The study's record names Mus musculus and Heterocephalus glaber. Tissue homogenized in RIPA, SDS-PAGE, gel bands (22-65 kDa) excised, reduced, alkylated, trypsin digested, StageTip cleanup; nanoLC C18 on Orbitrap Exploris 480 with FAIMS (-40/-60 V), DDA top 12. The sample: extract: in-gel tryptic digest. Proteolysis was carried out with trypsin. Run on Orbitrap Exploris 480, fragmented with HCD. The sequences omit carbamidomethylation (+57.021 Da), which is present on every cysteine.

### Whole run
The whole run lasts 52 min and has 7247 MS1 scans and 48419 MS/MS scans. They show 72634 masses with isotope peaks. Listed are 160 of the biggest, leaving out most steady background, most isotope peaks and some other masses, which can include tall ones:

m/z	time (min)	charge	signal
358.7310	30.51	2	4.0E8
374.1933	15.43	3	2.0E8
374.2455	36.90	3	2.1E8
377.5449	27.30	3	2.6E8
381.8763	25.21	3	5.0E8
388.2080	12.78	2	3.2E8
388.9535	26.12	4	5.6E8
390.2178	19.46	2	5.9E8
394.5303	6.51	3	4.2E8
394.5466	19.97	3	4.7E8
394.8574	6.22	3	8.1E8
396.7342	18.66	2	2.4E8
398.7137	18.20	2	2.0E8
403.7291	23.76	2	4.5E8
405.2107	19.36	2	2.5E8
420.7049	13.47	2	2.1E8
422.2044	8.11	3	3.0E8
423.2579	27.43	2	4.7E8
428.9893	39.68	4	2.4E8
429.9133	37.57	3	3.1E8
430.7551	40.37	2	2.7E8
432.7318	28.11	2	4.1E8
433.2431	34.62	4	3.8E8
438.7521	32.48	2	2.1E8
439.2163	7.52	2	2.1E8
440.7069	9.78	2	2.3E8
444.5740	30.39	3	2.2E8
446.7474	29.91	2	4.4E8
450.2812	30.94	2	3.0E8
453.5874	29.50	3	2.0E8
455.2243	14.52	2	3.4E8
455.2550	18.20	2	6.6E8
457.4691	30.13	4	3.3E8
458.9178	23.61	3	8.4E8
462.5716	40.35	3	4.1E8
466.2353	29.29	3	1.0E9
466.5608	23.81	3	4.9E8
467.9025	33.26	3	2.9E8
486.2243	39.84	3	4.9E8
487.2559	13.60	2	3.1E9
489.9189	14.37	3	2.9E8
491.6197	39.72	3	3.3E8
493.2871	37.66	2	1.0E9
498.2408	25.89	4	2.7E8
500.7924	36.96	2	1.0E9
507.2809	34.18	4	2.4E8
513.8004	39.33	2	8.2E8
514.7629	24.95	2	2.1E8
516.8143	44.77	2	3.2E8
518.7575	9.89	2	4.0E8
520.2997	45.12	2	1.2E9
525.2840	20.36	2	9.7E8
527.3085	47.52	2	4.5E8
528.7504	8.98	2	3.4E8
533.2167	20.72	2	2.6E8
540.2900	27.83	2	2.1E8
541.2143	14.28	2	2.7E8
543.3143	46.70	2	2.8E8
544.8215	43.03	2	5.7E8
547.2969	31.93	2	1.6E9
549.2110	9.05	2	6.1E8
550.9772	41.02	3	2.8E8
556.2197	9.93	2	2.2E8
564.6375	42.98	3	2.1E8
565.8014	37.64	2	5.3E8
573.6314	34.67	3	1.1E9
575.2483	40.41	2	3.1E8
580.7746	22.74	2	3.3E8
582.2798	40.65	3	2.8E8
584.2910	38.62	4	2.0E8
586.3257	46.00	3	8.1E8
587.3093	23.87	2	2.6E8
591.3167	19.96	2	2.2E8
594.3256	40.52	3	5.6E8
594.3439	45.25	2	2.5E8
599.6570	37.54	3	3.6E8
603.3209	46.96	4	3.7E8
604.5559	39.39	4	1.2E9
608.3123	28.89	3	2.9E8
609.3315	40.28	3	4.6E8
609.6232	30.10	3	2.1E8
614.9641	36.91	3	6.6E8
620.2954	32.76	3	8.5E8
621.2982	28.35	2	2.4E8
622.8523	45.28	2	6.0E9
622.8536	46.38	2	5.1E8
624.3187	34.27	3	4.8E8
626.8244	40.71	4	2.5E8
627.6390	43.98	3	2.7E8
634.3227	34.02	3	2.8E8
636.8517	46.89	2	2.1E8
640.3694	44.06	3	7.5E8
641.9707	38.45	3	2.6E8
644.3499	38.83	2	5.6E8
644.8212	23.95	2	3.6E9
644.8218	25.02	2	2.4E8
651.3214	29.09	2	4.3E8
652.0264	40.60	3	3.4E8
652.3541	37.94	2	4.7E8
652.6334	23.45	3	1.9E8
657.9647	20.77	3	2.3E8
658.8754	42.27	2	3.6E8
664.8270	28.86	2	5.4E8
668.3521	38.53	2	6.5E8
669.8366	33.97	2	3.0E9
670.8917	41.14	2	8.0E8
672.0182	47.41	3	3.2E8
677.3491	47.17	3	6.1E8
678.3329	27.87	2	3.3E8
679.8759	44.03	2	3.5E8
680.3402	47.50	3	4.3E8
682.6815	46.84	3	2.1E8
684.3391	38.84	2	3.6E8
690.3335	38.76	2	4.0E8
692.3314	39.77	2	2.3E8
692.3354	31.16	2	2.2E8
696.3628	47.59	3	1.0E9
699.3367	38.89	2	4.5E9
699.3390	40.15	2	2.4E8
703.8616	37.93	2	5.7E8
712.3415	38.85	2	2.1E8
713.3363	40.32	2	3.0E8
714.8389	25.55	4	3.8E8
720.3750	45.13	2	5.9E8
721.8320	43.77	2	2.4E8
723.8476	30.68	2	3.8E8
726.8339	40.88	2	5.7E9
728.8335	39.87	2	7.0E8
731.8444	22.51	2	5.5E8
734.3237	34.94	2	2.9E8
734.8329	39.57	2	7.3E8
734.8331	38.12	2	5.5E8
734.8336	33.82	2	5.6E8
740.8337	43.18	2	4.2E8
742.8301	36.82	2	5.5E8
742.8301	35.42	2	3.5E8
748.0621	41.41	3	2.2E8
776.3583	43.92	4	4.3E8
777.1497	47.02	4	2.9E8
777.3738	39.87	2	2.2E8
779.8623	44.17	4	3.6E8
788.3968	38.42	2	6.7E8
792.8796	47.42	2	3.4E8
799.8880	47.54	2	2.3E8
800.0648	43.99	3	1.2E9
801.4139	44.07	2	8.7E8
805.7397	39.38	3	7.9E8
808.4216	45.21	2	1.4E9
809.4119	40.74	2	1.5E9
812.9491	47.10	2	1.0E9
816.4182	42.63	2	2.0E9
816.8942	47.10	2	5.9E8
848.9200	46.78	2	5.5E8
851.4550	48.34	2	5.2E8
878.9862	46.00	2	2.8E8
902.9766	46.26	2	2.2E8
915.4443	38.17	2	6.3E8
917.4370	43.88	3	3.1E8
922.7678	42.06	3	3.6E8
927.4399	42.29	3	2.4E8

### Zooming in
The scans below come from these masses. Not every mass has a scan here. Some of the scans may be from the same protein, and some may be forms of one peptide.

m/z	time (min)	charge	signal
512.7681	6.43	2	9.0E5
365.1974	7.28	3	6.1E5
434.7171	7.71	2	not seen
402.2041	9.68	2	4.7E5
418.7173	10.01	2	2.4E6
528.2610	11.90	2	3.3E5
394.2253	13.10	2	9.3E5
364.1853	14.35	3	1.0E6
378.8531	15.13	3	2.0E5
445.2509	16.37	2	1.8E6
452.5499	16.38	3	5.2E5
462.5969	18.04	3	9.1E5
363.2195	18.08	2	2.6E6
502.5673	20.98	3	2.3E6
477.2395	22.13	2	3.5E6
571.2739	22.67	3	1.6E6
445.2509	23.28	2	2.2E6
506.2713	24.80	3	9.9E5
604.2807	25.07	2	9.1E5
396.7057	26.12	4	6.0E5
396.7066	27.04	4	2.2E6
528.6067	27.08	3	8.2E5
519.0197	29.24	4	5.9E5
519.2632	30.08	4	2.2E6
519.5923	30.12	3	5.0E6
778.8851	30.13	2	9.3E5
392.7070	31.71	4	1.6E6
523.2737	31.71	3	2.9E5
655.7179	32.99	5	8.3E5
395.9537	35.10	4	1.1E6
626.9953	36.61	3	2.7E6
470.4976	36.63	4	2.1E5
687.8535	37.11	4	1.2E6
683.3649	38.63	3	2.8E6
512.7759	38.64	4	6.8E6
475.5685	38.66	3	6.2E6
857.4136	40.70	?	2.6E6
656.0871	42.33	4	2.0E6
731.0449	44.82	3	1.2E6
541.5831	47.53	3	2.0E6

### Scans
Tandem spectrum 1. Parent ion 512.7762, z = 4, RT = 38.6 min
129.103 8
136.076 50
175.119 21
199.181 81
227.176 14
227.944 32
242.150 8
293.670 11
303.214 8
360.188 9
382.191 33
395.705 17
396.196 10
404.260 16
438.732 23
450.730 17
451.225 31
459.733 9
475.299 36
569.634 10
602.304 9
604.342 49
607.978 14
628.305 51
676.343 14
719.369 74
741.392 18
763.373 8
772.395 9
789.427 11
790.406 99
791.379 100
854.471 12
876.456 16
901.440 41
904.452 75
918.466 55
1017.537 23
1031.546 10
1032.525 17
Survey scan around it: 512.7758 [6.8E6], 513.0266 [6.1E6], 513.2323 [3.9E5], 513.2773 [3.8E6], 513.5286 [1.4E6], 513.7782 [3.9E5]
Best hit: LIDLRNEYLQADEATKR
Est. probability: 99%
Fragment assignments:
175.119	y(1)
303.214	y(2)
404.260	y(3)
475.299	y(4)
604.342	y(5)
719.369	y(6)
360.188	y(6)++
790.406	y(7)
395.705	y(7)++
918.466	y(8)
459.733	y(8)++
1031.546	y(9)
569.634	y(14)+++
607.978	y(15)+++
227.176	b(2)
854.471	b(7)
1017.537	b(8)
293.670	y(5)-H2O++
772.395	y(7)-H2O
901.440	y(8)-NH3
450.730	y(8)-H2O++
451.225	y(8)-NH3++
199.181	a(2)
242.150	internal LQ
136.076	Y immonium

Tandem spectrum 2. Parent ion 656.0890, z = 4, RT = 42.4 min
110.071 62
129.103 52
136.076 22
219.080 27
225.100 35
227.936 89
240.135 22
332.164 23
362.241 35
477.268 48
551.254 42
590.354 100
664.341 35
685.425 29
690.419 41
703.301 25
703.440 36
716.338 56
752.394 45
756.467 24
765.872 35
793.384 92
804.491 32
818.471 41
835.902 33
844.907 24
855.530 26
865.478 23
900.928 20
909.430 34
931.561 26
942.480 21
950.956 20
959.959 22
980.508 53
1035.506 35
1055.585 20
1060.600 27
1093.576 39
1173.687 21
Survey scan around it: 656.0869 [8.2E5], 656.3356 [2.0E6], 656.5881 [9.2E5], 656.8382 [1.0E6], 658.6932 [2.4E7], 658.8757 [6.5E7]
Best hit: HSLSYDCIGRLEVGTETIIDKSK
Est. probability: 90%
Fragment assignments:
362.241	y(3)
477.268	y(4)
590.354	y(5)
703.440	y(6)
804.491	y(7)
225.100	b(2)
703.301	b(6)
716.338	b(12)++
765.872	b(13)++
844.907	b(15)++
909.430	b(16)++
959.959	b(17)++
129.103	y(1)-H2O
685.425	y(6)-H2O
835.902	b(15)-H2O++
900.928	b(16)-NH3++
950.956	b(17)-H2O++
110.071	H immonium
136.076	Y immonium
Looks chimeric with: HGVQELEIELQSQLSKK, charge 3, m/z 656.03; its peaks: b(5) 551.254, b(6) 664.341, y(6) 690.419, b(7) 793.384, y(7) 818.471, y(8) 931.561, b(9) 1035.506, y(9) 1060.600, y(10) 1173.687

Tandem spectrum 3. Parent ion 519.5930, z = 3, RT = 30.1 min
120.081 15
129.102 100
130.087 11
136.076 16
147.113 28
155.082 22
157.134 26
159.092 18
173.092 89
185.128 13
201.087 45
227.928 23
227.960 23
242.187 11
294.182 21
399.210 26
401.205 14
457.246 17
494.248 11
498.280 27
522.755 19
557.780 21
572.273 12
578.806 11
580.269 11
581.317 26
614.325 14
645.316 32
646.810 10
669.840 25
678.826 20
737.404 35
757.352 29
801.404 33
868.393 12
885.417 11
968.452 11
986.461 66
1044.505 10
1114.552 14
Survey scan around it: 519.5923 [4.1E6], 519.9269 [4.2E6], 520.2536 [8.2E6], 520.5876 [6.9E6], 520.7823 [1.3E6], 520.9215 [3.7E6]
Best hit: AEELKTQANDYFK
Est. probability: 99%
Fragment assignments:
147.113	y(1)
294.182	y(2)
457.246	y(3)
572.273	y(4)
757.352	y(6)
885.417	y(7)
986.461	y(8)
1114.552	y(9)
557.780	y(9)++
614.325	y(10)++
201.087	b(2)
129.102	y(1)-H2O
130.087	y(1)-NH3
868.393	y(7)-NH3
669.840	y(11)-H2O++
173.092	a(2)
242.187	internal LK
120.081	F immonium
136.076	Y immonium

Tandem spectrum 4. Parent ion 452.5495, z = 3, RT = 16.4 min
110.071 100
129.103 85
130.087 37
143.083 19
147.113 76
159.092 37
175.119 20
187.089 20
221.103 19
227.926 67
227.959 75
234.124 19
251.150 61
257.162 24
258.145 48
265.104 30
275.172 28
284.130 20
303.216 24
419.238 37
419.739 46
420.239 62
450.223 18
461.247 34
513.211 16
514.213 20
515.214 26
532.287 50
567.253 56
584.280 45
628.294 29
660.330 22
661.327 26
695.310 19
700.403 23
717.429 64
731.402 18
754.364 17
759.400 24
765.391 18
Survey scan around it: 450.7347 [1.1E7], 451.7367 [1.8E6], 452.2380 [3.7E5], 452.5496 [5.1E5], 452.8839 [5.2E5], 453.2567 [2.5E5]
Best hit: LHGSGDQEAWQK
Est. probability: 99%
Fragment assignments:
147.113	y(1)
275.172	y(2)
461.247	y(3)
532.287	y(4)
661.327	y(5)
251.150	b(2)
567.253	b(6)
284.130	b(6)++
695.310	b(7)
129.103	y(1)-H2O
130.087	y(1)-NH3
257.162	y(2)-H2O
258.145	y(2)-NH3
110.071	H immonium
159.092	W immonium

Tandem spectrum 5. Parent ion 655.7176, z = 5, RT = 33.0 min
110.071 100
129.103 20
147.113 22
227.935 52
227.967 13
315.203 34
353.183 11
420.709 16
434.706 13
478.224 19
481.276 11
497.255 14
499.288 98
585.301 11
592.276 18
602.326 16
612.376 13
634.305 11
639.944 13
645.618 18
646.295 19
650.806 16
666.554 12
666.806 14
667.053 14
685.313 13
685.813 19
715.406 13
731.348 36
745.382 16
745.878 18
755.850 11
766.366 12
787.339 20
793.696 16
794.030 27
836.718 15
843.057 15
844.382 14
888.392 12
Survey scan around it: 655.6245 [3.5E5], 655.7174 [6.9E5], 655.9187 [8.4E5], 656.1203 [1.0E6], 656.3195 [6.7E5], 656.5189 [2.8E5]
Best hit: RPFTNDHSLDEGM[Oxidation]GLVHSNTATEHIPSPAK
Est. probability: 90%
Fragment assignments:
147.113	y(1)
315.203	y(3)
499.288	y(5)
612.376	y(6)
745.382	y(14)++
497.255	y(14)+++
731.348	b(6)
434.706	b(7)++
478.224	b(8)++
592.276	b(10)++
685.313	b(12)++
787.339	b(14)++
888.392	b(24)+++
129.103	y(1)-H2O
481.276	y(5)-H2O
353.183	internal PSPA
110.071	H immonium
685.813	b(12)++ isotope
745.878	y(14)++ isotope

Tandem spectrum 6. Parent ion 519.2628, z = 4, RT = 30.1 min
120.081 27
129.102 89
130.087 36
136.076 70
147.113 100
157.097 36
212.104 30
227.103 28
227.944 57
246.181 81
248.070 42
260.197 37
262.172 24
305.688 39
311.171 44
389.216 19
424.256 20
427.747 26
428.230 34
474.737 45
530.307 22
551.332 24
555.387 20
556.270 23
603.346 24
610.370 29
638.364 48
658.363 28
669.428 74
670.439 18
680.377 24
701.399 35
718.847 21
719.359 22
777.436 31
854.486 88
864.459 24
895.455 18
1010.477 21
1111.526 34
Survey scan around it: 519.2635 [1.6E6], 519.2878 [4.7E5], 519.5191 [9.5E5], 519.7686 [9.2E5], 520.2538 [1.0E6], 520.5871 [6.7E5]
Best hit: SPSRPLPEVTDEYKNDVK
Est. probability: 55%
Not ruled out: SPN[Deamidated]KPLPEVTDEYKNDVK, probability 30%
Fragment assignments for the leading candidate:
147.113	y(1)
246.181	y(2)
603.346	y(5)
895.455	y(7)
1010.477	y(8)
1111.526	y(9)
556.270	y(9)++
718.847	y(12)++
428.230	b(4)
638.364	b(6)
864.459	b(8)
129.102	y(1)-H2O
130.087	y(1)-NH3
311.171	b(6)-NH3++
157.097	a(2)
610.370	a(6)
227.103	internal PE
551.332	internal PSRPL
136.076	Y immonium

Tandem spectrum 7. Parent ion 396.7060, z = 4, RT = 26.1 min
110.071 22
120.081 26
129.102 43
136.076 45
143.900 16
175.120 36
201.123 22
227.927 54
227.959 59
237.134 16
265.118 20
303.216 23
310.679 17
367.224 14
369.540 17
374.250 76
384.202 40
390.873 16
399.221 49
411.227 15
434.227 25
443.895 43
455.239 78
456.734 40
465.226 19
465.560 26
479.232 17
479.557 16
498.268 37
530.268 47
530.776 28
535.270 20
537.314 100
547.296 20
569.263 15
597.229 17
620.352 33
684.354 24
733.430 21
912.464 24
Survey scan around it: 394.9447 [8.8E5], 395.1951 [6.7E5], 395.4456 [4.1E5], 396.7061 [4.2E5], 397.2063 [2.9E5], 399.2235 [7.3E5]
Best hit: LDHRFDLM[Oxidation]YAKR as its M+3 isotope
Est. probability: 90%
Fragment assignments:
175.120	y(1)
303.216	y(2)
374.250	y(3)
537.314	y(4)
684.354	y(5)
399.221	y(6)++
912.464	y(7)
456.734	y(7)++
530.268	y(8)++
620.352	y(5)-CH4SO
367.224	y(6)-CH4SO++
498.268	y(8)-CH4SO++
201.123	a(2)
110.071	H immonium
120.081	F immonium
136.076	Y immonium

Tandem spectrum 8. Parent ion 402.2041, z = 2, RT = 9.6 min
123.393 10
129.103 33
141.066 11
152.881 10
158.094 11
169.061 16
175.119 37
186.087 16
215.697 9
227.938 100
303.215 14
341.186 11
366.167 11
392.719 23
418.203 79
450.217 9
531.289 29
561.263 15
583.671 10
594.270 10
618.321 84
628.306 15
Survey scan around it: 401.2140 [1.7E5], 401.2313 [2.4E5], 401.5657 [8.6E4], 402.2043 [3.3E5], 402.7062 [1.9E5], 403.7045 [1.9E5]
Best hit: ANSLQDR
Est. probability: 85%
Fragment assignments:
175.119	y(1)
418.203	y(3)
531.289	y(4)
618.321	y(5)
186.087	b(2)
169.061	b(2)-NH3
158.094	a(2)

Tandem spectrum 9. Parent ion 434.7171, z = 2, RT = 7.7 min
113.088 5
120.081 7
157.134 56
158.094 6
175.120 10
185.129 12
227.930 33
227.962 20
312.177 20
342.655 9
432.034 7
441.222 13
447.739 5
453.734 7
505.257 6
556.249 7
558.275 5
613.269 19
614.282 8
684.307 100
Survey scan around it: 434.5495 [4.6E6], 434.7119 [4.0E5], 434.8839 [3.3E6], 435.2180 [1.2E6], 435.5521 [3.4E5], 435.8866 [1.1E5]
Best hit: AIAGDEHR
Est. probability: 99%
Fragment assignments:
175.120	y(1)
312.177	y(2)
441.222	y(3)
556.249	y(4)
613.269	y(5)
684.307	y(6)
342.655	y(6)++
185.129	b(2)
158.094	y(1)-NH3
157.134	a(2)

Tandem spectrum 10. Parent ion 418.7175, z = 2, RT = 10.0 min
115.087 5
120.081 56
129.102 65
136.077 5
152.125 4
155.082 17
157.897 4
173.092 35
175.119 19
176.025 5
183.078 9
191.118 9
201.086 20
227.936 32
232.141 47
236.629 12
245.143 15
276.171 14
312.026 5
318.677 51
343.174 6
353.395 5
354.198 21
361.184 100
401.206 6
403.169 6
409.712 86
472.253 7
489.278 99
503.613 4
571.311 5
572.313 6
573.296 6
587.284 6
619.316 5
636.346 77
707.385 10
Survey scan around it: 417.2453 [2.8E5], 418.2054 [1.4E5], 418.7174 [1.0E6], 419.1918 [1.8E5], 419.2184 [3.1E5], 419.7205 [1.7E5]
Best hit: EAFKEGR
Est. probability: 99%
Fragment assignments:
175.119	y(1)
232.141	y(2)
361.184	y(3)
489.278	y(4)
245.143	y(4)++
636.346	y(5)
318.677	y(5)++
707.385	y(6)
354.198	y(6)++
201.086	b(2)
343.174	y(3)-H2O
472.253	y(4)-NH3
236.629	y(4)-NH3++
619.316	y(5)-NH3
183.078	b(2)-H2O
587.284	b(5)-H2O
173.092	a(2)
409.712	p-H2O++
276.171	internal FK
120.081	F immonium

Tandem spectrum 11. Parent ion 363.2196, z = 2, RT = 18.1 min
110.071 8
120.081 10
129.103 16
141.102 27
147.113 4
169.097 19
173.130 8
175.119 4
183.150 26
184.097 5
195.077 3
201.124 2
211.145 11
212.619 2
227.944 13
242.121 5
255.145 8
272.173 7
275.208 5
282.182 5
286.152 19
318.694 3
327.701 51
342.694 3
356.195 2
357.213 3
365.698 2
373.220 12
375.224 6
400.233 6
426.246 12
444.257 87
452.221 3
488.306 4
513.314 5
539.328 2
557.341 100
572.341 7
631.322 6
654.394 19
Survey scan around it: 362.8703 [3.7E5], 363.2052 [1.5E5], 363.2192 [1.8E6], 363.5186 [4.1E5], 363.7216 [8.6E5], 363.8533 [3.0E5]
Best hit: APLATPR
Est. probability: 95%
Fragment assignments:
175.119	y(1)
272.173	y(2)
373.220	y(3)
444.257	y(4)
557.341	y(5)
654.394	y(6)
327.701	y(6)++
169.097	b(2)
282.182	b(3)
255.145	y(2)-NH3
356.195	y(3)-NH3
426.246	y(4)-H2O
539.328	y(5)-H2O
318.694	y(6)-H2O++
141.102	a(2)
183.150	internal PL-CO
211.145	internal PL

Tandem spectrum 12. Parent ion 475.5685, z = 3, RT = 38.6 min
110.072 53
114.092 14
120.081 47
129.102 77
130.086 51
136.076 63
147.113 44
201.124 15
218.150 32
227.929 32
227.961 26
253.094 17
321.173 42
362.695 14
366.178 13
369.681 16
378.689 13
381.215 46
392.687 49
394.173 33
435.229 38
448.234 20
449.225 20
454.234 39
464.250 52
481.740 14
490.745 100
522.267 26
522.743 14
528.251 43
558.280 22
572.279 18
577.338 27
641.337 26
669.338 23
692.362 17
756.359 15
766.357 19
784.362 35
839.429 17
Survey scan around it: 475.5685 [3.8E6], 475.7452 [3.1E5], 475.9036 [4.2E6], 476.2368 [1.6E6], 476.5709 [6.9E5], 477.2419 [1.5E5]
Best hit: LDHRFDLM[Oxidation]YAK
Est. probability: 90%
Fragment assignments:
147.113	y(1)
218.150	y(2)
381.215	y(3)
528.251	y(4)
641.337	y(5)
321.173	y(5)++
756.359	y(6)
378.689	y(6)++
366.178	b(3)
669.338	b(5)
784.362	b(6)
392.687	b(6)++
449.225	b(7)++
522.743	b(8)++
129.102	y(1)-H2O
130.086	y(1)-NH3
464.250	y(4)-CH4SO
577.338	y(5)-CH4SO
692.362	y(6)-CH4SO
369.681	y(6)-H2O++
839.429	y(7)-CH4SO
766.357	b(6)-H2O
201.124	a(2)
253.094	internal DH
110.072	H immonium
120.081	F immonium
136.076	Y immonium

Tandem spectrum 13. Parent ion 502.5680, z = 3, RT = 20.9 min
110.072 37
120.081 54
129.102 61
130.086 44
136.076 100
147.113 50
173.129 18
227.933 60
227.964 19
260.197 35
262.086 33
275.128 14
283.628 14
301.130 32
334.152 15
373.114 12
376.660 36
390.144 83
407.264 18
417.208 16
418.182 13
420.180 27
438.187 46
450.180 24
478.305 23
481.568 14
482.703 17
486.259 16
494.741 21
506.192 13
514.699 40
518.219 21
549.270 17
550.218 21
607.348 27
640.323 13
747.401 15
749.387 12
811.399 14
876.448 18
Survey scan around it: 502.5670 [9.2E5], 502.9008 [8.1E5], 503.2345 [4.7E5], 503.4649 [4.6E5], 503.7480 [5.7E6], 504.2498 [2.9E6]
Best hit: YHHQEGM[Oxidation]EAFLK
Est. probability: 99%
Fragment assignments:
147.113	y(1)
260.197	y(2)
407.264	y(3)
478.305	y(4)
607.348	y(5)
811.399	y(7)
301.130	b(2)
438.187	b(3)
283.628	b(4)++
376.660	b(6)++
450.180	b(7)++
514.699	b(8)++
550.218	b(9)++
129.102	y(1)-H2O
130.086	y(1)-NH3
747.401	y(7)-CH4SO
876.448	y(8)-CH4SO
420.180	b(3)-H2O
275.128	internal HH
110.072	H immonium
120.081	F immonium
136.076	Y immonium

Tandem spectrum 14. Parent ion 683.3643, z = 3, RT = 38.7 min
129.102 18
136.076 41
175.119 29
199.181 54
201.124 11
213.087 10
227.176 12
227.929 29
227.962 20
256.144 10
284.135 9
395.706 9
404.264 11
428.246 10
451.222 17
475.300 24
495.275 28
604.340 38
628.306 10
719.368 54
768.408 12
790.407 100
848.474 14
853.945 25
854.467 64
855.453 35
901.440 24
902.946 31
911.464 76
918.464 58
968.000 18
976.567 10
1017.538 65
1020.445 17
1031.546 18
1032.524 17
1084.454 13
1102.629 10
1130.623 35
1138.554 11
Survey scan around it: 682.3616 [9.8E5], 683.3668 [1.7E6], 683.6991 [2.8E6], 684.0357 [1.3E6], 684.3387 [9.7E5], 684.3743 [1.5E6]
The same neutral mass as scan 1, in a different charge state and at about the same time. Recurring here: scan 1's y(3), y(4), y(5), y(6), y(7), y(7)++, y(8) and y(9).
Best hit: LIDLRNEYLQADEATKR
Est. probability: 99%
Fragment assignments:
175.119	y(1)
404.264	y(3)
475.300	y(4)
604.340	y(5)
719.368	y(6)
790.407	y(7)
395.706	y(7)++
918.464	y(8)
1031.546	y(9)
853.945	y(14)++
911.464	y(15)++
968.000	y(16)++
227.176	b(2)
854.467	b(7)
1017.538	b(8)
1130.623	b(9)
901.440	y(8)-NH3
451.222	y(8)-NH3++
902.946	y(15)-NH3++
199.181	a(2)
1102.629	a(9)
136.076	Y immonium

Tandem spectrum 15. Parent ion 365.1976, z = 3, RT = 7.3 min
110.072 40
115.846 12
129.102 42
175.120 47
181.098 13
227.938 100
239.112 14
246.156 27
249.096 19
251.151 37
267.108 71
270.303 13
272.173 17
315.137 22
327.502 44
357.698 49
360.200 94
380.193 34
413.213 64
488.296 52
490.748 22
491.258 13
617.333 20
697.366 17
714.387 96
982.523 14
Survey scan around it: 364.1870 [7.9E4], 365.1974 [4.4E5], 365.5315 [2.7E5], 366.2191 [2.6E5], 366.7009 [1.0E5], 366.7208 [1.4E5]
Best hit: LHEPEKNAR
Est. probability: 99%
Fragment assignments:
175.120	y(1)
246.156	y(2)
360.200	y(3)
488.296	y(4)
617.333	y(5)
714.387	y(6)
357.698	y(6)++
490.748	y(8)++
327.502	y(8)+++
251.151	b(2)
380.193	b(3)
697.366	y(6)-NH3
413.213	y(7)-H2O++
239.112	internal HE-CO
249.096	internal HE-H2O
267.108	internal HE
110.072	H immonium

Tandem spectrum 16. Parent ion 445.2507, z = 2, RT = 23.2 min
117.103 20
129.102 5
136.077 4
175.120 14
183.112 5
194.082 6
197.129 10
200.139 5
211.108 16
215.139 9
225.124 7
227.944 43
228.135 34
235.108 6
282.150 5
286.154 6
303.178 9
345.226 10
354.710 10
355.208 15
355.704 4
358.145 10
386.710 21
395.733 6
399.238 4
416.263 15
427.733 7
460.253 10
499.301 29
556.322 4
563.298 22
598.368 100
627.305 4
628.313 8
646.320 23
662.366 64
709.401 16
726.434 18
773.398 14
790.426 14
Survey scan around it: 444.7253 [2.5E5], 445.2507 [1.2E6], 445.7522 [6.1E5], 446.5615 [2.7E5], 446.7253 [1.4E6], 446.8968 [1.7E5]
Best hit: VQVM[Oxidation]LQR
Est. probability: 99%
Fragment assignments:
175.120	y(1)
303.178	y(2)
416.263	y(3)
563.298	y(4)
282.150	y(4)++
662.366	y(5)
790.426	y(6)
228.135	b(2)
286.154	y(2)-NH3
399.238	y(3)-NH3
499.301	y(4)-CH4SO
598.368	y(5)-CH4SO
773.398	y(6)-NH3
211.108	b(2)-NH3
200.139	a(2)

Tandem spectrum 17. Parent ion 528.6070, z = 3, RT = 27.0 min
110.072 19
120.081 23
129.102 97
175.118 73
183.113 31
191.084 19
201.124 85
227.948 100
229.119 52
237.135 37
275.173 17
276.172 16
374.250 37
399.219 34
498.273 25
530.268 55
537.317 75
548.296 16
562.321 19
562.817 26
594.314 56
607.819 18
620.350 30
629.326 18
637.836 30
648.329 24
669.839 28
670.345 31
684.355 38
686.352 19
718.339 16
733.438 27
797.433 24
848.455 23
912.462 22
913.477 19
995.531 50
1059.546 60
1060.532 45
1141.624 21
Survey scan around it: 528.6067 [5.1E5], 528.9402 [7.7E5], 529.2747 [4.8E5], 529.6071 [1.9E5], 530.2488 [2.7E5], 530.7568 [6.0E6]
Best hit: LDHRFDLM[Oxidation]YAKR as its M+3 isotope
Est. probability: 99%
Fragment assignments:
175.118	y(1)
374.250	y(3)
537.317	y(4)
684.355	y(5)
797.433	y(6)
399.219	y(6)++
912.462	y(7)
1059.546	y(8)
530.268	y(8)++
229.119	b(2)
620.350	y(5)-CH4SO
733.438	y(6)-CH4SO
995.531	y(8)-CH4SO
498.273	y(8)-CH4SO++
201.124	a(2)
110.072	H immonium
120.081	F immonium

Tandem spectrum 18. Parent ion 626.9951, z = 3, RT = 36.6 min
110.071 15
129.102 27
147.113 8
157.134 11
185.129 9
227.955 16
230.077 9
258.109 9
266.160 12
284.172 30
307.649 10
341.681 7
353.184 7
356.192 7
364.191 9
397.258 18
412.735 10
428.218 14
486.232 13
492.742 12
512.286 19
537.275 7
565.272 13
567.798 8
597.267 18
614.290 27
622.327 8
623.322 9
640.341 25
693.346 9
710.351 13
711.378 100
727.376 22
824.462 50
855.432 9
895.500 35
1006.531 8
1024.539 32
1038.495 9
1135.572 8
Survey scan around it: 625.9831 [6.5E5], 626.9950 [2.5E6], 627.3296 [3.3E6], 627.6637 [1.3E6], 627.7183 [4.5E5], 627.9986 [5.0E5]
Best hit: DNKQQLQEALAQDLHK
Est. probability: 99%
Fragment assignments:
147.113	y(1)
284.172	y(2)
397.258	y(3)
512.286	y(4)
640.341	y(5)
711.378	y(6)
356.192	y(6)++
824.462	y(7)
412.735	y(7)++
895.500	y(8)
1024.539	y(9)
230.077	b(2)
486.232	b(4)
614.290	b(5)
307.649	b(5)++
727.376	b(6)
364.191	b(6)++
855.432	b(7)
428.218	b(7)++
492.742	b(8)++
129.102	y(1)-H2O
266.160	y(2)-H2O
622.327	y(5)-H2O
623.322	y(5)-NH3
1006.531	y(9)-H2O
1135.572	y(10)-NH3
567.798	y(10)-H2O++
597.267	b(5)-NH3
710.351	b(6)-NH3
1038.495	b(9)-NH3
157.134	internal AL-CO
185.129	internal AL
258.109	internal QE
110.071	H immonium

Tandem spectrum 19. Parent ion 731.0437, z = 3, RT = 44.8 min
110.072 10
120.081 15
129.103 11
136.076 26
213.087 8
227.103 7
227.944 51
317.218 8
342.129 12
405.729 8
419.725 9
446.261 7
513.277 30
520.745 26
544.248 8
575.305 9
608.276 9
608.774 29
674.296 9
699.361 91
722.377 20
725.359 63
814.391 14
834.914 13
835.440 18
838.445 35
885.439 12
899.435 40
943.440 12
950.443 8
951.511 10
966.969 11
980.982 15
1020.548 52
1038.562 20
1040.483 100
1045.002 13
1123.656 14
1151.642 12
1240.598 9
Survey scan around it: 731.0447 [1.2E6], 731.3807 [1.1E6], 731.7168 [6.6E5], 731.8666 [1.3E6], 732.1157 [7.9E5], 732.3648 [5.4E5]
Best hit: RTSPAPDILSLPEDPCLGPR
Est. probability: 90%
Fragment assignments:
699.361	y(6)
814.391	y(7)
943.440	y(8)
1040.483	y(9)
520.745	y(9)++
1240.598	y(11)
513.277	b(5)
725.359	b(7)
838.445	b(8)
419.725	b(8)++
1038.562	b(10)
1151.642	b(11)
1020.548	b(10)-H2O
213.087	internal PD
227.103	internal PE
342.129	internal PED

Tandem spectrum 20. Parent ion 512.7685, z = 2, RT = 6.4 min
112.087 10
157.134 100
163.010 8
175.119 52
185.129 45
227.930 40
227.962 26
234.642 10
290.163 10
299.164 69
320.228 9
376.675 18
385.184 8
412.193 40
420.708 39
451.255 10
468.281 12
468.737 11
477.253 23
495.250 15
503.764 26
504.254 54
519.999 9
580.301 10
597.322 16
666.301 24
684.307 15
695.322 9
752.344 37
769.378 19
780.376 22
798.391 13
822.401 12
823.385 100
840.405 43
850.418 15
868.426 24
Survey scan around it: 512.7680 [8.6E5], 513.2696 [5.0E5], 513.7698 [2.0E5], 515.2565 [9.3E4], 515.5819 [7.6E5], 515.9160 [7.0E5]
Compared with scan 9, the neutral mass is about 156.10 Da heavier. The peaks in common include scan 9's b(2) and y(1). Moved by the same mass, divided by the ion's charge: scan 9's y(2) to 468.281 (y(3) here), y(3) to 597.322 (y(4) here), y(5) to 769.378 (y(6) here), y(6) to 840.405 (y(7) here), y(6)++ to 420.708 (y(7)++ here).
Best hit: AIAGDEHRR
Est. probability: 98%
Fragment assignments:
175.119	y(1)
468.281	y(3)
597.322	y(4)
299.164	y(4)++
769.378	y(6)
385.184	y(6)++
840.405	y(7)
420.708	y(7)++
477.253	y(8)++
185.129	b(2)
850.418	b(8)
451.255	y(3)-NH3
580.301	y(4)-NH3
290.163	y(4)-H2O++
695.322	y(5)-NH3
752.344	y(6)-NH3
376.675	y(6)-NH3++
822.401	y(7)-H2O
823.385	y(7)-NH3
412.193	y(7)-NH3++
468.737	y(8)-NH3++
157.134	a(2)
503.764	p-H2O++
504.254	p-NH3++
112.087	R-NH3 immonium

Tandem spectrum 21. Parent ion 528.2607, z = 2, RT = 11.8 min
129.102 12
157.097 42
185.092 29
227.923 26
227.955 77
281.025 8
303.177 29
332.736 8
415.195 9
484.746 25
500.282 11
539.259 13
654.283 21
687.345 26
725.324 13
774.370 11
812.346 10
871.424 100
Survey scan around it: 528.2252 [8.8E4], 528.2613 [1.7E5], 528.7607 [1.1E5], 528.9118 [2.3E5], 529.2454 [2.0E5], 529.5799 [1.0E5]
Best hit: SPPSPATDQR
Est. probability: 99%
Fragment assignments:
303.177	y(2)
687.345	y(6)
774.370	y(7)
871.424	y(8)
484.746	y(9)++
185.092	b(2)
157.097	a(2)

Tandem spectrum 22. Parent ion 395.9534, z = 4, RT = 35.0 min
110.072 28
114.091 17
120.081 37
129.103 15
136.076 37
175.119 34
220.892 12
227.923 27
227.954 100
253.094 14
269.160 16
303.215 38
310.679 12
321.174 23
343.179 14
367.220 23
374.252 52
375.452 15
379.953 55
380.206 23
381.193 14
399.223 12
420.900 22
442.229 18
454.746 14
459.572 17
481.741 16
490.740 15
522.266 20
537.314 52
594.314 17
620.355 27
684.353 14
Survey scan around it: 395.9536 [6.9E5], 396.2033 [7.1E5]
Compared with scan 12, the neutral mass is about 156.10 Da heavier. Shifted by that mass, divided by the ion's charge: that scan's y(1) to 303.215 (y(2) here), y(2) to 374.252 (y(3) here), y(3) to 537.314 (y(4) here), y(4) to 684.353 (y(5) here), y(5)++ to 399.223 (y(6)++ here).
Best hit: LDHRFDLM[Oxidation]YAKR
Est. probability: 80%
Fragment assignments:
175.119	y(1)
303.215	y(2)
374.252	y(3)
537.314	y(4)
269.160	y(4)++
684.353	y(5)
399.223	y(6)++
620.355	y(5)-CH4SO
367.220	y(6)-CH4SO++
110.072	H immonium
120.081	F immonium
136.076	Y immonium

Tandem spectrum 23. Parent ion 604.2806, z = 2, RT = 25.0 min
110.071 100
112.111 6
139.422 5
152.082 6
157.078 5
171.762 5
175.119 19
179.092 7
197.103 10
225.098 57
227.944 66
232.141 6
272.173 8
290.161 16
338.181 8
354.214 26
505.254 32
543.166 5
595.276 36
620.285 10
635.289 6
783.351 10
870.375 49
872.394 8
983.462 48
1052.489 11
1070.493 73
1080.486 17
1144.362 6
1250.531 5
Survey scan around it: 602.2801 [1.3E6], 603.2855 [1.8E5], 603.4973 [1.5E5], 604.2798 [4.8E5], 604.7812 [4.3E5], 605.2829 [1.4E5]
Best hit: HSLSYDCIGR
Est. probability: 99%
Fragment assignments:
175.119	y(1)
232.141	y(2)
505.254	y(4)
620.285	y(5)
783.351	y(6)
870.375	y(7)
983.462	y(8)
1070.493	y(9)
225.098	b(2)
338.181	b(3)
1052.489	y(9)-H2O
197.103	a(2)
595.276	p-H2O++
110.071	H immonium

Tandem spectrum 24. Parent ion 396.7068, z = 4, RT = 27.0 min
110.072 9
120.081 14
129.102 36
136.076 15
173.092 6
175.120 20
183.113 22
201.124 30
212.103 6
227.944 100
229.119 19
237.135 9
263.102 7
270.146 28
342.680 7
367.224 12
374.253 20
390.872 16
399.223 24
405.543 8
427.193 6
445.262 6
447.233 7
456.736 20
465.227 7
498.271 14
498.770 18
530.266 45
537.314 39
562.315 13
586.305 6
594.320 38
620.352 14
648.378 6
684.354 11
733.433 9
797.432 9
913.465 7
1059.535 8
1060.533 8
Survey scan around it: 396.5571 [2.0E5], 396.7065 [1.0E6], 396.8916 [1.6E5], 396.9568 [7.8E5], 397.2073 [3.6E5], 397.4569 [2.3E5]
Best hit: LDHRFDLM[Oxidation]YAKR as its M+3 isotope
Est. probability: 99%
Fragment assignments:
175.120	y(1)
374.253	y(3)
537.314	y(4)
684.354	y(5)
342.680	y(5)++
797.432	y(6)
399.223	y(6)++
456.736	y(7)++
1059.535	y(8)
530.266	y(8)++
229.119	b(2)
620.352	y(5)-CH4SO
367.224	y(6)-CH4SO++
498.271	y(8)-CH4SO++
201.124	a(2)
263.102	internal FD
110.072	H immonium
120.081	F immonium
136.076	Y immonium
498.770	y(8)-CH4SO++ isotope
1060.533	y(8) isotope

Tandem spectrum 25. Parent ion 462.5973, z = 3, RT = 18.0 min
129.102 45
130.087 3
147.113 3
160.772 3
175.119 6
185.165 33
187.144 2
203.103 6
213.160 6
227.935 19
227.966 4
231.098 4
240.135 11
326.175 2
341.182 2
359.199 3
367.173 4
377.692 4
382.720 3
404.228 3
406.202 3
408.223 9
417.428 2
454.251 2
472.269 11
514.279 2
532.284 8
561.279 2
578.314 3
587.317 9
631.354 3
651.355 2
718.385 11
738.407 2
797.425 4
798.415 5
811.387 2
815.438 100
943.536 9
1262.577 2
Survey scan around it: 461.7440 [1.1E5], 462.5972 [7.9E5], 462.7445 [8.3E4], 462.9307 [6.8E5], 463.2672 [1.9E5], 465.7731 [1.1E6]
Best hit: VITEKPSVQTQR
Est. probability: 99%
Fragment assignments:
175.119	y(1)
404.228	y(3)
532.284	y(4)
631.354	y(5)
718.385	y(6)
815.438	y(7)
408.223	y(7)++
943.536	y(8)
472.269	y(8)++
587.317	y(10)++
213.160	b(2)
514.279	y(4)-H2O
797.425	y(7)-H2O
798.415	y(7)-NH3
578.314	y(10)-H2O++
738.407	b(7)-NH3
185.165	a(2)
203.103	internal TE-CO
231.098	internal TE

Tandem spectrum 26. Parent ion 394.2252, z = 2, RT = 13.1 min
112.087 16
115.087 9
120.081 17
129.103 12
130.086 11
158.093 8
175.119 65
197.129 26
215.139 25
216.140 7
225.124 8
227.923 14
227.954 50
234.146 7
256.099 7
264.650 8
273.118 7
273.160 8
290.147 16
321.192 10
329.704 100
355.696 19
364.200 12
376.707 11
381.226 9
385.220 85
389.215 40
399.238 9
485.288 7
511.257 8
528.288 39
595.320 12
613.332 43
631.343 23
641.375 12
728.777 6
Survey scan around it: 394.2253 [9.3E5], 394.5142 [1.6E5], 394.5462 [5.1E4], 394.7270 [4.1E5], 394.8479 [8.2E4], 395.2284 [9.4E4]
Best hit: GVKGGVDR
Est. probability: 60%
Fragment assignments:
175.119	y(1)
290.147	y(2)
389.215	y(3)
399.238	b(5)
613.332	b(7)
158.093	y(1)-NH3
273.118	y(2)-NH3
381.226	b(5)-H2O
595.320	b(7)-H2O
129.103	a(2)
385.220	p-H2O++
112.087	R-NH3 immonium

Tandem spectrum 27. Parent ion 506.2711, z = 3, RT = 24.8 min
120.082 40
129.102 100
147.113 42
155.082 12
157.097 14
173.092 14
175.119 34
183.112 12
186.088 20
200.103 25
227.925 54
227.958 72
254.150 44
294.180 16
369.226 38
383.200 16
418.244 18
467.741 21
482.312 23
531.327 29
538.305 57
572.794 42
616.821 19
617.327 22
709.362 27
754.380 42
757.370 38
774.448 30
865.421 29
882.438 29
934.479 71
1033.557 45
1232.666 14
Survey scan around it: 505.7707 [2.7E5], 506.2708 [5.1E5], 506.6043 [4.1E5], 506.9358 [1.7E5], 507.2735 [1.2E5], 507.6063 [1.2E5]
Best hit: VGQAQVCGSVLKDR
Est. probability: 99%
Fragment assignments:
175.119	y(1)
418.244	y(3)
531.327	y(4)
774.448	y(7)
934.479	y(8)
467.741	y(8)++
1033.557	y(9)
1232.666	y(11)
616.821	y(11)++
709.362	y(13)++
157.097	b(2)
572.794	y(10)-NH3++
129.102	a(2)
186.088	internal GQ
200.103	internal QA
617.327	y(11)++ isotope

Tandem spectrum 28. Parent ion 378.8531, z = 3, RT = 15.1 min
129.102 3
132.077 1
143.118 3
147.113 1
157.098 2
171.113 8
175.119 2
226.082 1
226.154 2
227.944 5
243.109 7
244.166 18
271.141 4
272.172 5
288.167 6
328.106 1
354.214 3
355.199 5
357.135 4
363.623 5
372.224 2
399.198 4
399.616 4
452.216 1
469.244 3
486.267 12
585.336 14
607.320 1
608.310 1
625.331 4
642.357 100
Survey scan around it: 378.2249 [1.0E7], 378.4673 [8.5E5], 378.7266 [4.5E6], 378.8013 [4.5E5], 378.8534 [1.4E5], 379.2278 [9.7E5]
Best hit: not identified

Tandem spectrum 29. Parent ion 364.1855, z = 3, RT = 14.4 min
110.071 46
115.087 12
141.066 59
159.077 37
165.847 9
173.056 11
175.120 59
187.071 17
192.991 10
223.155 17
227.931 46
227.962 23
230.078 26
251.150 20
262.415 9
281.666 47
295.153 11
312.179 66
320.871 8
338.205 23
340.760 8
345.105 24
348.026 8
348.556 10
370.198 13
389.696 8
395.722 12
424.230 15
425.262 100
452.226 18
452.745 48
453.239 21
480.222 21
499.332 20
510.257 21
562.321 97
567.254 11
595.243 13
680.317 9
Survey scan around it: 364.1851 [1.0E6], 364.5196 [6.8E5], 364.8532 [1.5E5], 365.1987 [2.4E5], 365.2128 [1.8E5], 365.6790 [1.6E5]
Best hit: ADGGDIHIHR
Est. probability: 99%
Fragment assignments:
175.120	y(1)
312.179	y(2)
425.262	y(3)
562.321	y(4)
281.666	y(4)++
338.205	y(5)++
395.722	y(6)++
424.230	y(7)++
452.745	y(8)++
510.257	y(9)++
187.071	b(2)
295.153	y(2)-NH3
159.077	a(2)
173.056	internal DG
223.155	internal IH-CO
230.078	internal DGG
251.150	internal IH
345.105	internal DGGD
110.071	H immonium

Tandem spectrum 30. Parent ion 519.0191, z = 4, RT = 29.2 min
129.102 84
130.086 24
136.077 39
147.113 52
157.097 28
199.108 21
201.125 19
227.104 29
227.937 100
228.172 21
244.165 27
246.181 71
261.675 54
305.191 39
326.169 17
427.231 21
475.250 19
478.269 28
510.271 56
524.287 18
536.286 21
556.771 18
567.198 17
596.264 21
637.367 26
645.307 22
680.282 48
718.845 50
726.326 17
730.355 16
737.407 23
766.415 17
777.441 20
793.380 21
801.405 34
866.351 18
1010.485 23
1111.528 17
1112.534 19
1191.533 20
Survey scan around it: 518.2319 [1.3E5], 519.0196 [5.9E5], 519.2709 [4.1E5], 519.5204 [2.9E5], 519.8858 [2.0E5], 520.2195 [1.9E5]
Best hit: SPNKPLPEVTDEYKNDVK
Est. probability: 99%
Fragment assignments:
147.113	y(1)
246.181	y(2)
475.250	y(4)
766.415	y(6)
1010.485	y(8)
1111.528	y(9)
718.845	y(12)++
427.231	b(4)
524.287	b(5)
637.367	b(6)
129.102	y(1)-H2O
130.086	y(1)-NH3
228.172	y(2)-H2O
157.097	a(2)
326.169	internal PEV
136.077	Y immonium
1112.534	y(9) isotope

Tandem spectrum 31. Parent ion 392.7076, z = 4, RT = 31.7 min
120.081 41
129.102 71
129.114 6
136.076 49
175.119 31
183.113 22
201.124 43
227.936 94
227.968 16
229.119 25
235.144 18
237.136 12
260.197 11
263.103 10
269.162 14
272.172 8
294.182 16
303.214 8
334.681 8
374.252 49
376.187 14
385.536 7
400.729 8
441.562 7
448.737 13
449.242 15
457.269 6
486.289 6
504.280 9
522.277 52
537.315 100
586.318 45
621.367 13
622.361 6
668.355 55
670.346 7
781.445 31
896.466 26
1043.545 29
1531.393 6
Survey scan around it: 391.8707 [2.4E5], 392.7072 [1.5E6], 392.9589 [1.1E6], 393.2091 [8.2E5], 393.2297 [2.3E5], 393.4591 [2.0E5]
Best hit: LDHRFDLMYAKR as its M+3 isotope
Est. probability: 90%
Fragment assignments:
175.119	y(1)
303.214	y(2)
374.252	y(3)
537.315	y(4)
269.162	y(4)++
668.355	y(5)
334.681	y(5)++
781.445	y(6)
896.466	y(7)
448.737	y(7)++
1043.545	y(8)
229.119	b(2)
522.277	b(4)
201.124	a(2)
263.103	internal FD
376.187	internal FDL
120.081	F immonium
129.114	R immonium
136.076	Y immonium
449.242	y(7)++ isotope

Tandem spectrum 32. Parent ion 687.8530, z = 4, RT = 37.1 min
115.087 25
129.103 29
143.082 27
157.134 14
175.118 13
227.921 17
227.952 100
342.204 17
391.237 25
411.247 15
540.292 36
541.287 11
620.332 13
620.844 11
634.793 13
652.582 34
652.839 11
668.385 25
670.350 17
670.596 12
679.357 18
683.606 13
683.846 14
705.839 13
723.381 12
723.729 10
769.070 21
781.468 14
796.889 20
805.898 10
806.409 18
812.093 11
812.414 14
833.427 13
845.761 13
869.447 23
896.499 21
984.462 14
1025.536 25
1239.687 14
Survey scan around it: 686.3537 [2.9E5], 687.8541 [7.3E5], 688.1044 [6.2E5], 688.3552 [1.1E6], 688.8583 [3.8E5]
Best hit: AAATEHSQRELDTVTLEDIKEHVR
Est. probability: 99%
Fragment assignments:
175.118	y(1)
411.247	y(3)
540.292	y(4)
668.385	y(5)
781.468	y(6)
391.237	y(6)++
896.499	y(7)
1025.536	y(8)
1239.687	y(10)
620.332	y(10)++
723.381	y(18)+++
769.070	y(19)+++
812.093	y(20)+++
845.761	y(21)+++
869.447	y(22)+++
143.082	b(2)
705.839	b(13)++
805.898	b(15)++
984.462	b(18)++
796.889	b(15)-H2O++
115.087	a(2)
683.606	p-NH3++++

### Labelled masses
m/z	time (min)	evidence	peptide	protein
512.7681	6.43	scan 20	AIAGDEHRR	Ppp5c
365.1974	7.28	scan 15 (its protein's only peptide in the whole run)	LHEPEKNAR	Sirpa (rests on one peptide)
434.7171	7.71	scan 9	AIAGDEHR	Ppp5c
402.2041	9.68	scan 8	ANSLQDR	Wasf3 (or a close relative)
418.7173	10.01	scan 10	EAFKEGR	Aldh3b1
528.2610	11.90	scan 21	SPPSPATDQR	Carmil2
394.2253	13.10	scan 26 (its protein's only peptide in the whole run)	GVKGGVDR (uncertain)	Olfactory receptor (A0AAX6QK01), if the peptide is right (rests on one peptide)
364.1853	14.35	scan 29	ADGGDIHIHR	RIKEN cDNA 5031439G07 gene (B1APX2)
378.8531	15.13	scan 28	no label	-
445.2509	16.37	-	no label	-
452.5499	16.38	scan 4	LHGSGDQEAWQK	LAP3
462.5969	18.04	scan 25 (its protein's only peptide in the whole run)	VITEKPSVQTQR	Akap5 (rests on one peptide)
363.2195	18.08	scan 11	APLATPR	Sirt2
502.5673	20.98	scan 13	YHHQEGM[Oxidation]EAFLK	Cpm
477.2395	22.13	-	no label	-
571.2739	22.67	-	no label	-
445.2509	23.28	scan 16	VQVM[Oxidation]LQR	Carmil2
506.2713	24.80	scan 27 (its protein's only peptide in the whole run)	VGQAQVCGSVLKDR	Snph (rests on one peptide)
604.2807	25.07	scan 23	HSLSYDCIGR	Hmgcs1
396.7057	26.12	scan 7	LDHRFDLM[Oxidation]YAKR as its M+3 isotope	Tubulin alpha chain (G5C035)
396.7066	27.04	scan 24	LDHRFDLM[Oxidation]YAKR as its M+3 isotope	Tubulin alpha chain (G5C035)
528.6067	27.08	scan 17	LDHRFDLM[Oxidation]YAKR as its M+3 isotope	Tubulin alpha chain (G5C035)
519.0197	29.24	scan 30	SPNKPLPEVTDEYKNDVK	Ssb
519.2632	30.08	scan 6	SPSRPLPEVTDEYKNDVK (uncertain)	-
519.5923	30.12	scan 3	AEELKTQANDYFK	Ppp5c
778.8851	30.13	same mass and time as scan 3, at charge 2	AEELKTQANDYFK	Ppp5c
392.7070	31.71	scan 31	LDHRFDLMYAKR as its M+3 isotope	Tubulin alpha chain (G5C035)
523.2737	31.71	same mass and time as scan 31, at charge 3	LDHRFDLMYAKR as its M+3 isotope	Tubulin alpha chain (G5C035)
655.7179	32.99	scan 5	RPFTNDHSLDEGM[Oxidation]GLVHSNTATEHIPSPAK	Hmgcs1
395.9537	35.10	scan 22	LDHRFDLM[Oxidation]YAKR (uncertain)	Tubulin alpha chain (G5C035), if the peptide is right
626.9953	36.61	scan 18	DNKQQLQEALAQDLHK	Aldh3b1
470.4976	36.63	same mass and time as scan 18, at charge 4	DNKQQLQEALAQDLHK	Aldh3b1
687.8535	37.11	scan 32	AAATEHSQRELDTVTLEDIKEHVR	Psmd3
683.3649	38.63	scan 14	LIDLRNEYLQADEATKR	Rnf14
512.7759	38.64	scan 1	LIDLRNEYLQADEATKR	Rnf14
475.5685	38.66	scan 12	LDHRFDLM[Oxidation]YAK	Tubulin alpha chain (G5C035)
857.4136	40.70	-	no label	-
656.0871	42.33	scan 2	HSLSYDCIGRLEVGTETIIDKSK	Hmgcs1
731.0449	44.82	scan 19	RTSPAPDILSLPEDPCLGPR	Carmil2
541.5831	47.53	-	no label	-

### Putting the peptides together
- Scans 2, 5 and 23: 3 peptides of Hydroxymethylglutaryl-CoA synthase, cytoplasmic (Hmgcs1, Q8JZK9, Mus musculus). These scans cover residues 80-102 and 469-498 of its 520 residues.
- Scans 3, 9 and 20: 3 peptides of Serine/threonine-protein phosphatase 5 (Ppp5c, Q60676, Mus musculus). These scans cover residues 28-40 and 151-159 of its 499 residues.
- Scans 7, 12, 17, 24 and 31: 2 peptides of Tubulin alpha chain (GW7_01817, G5C035, Heterocephalus glaber). These scans cover residues 402-413 of its 462 residues. Scan 22 may belong here too.
- Scans 10 and 18: 2 peptides of Aldehyde dehydrogenase family 3 member B1 (Aldh3b1, Q80VQ0, Mus musculus). These scans cover residues 13-19 and 39-54 of its 468 residues.
- Scans 16, 19 and 21: 3 peptides of Capping protein, Arp2/3 and myosin-I linker protein 2 (Carmil2, Q3V3V9, Mus musculus). These scans cover residues 1101-1107, 1212-1231 and 1281-1290 of its 1296 residues.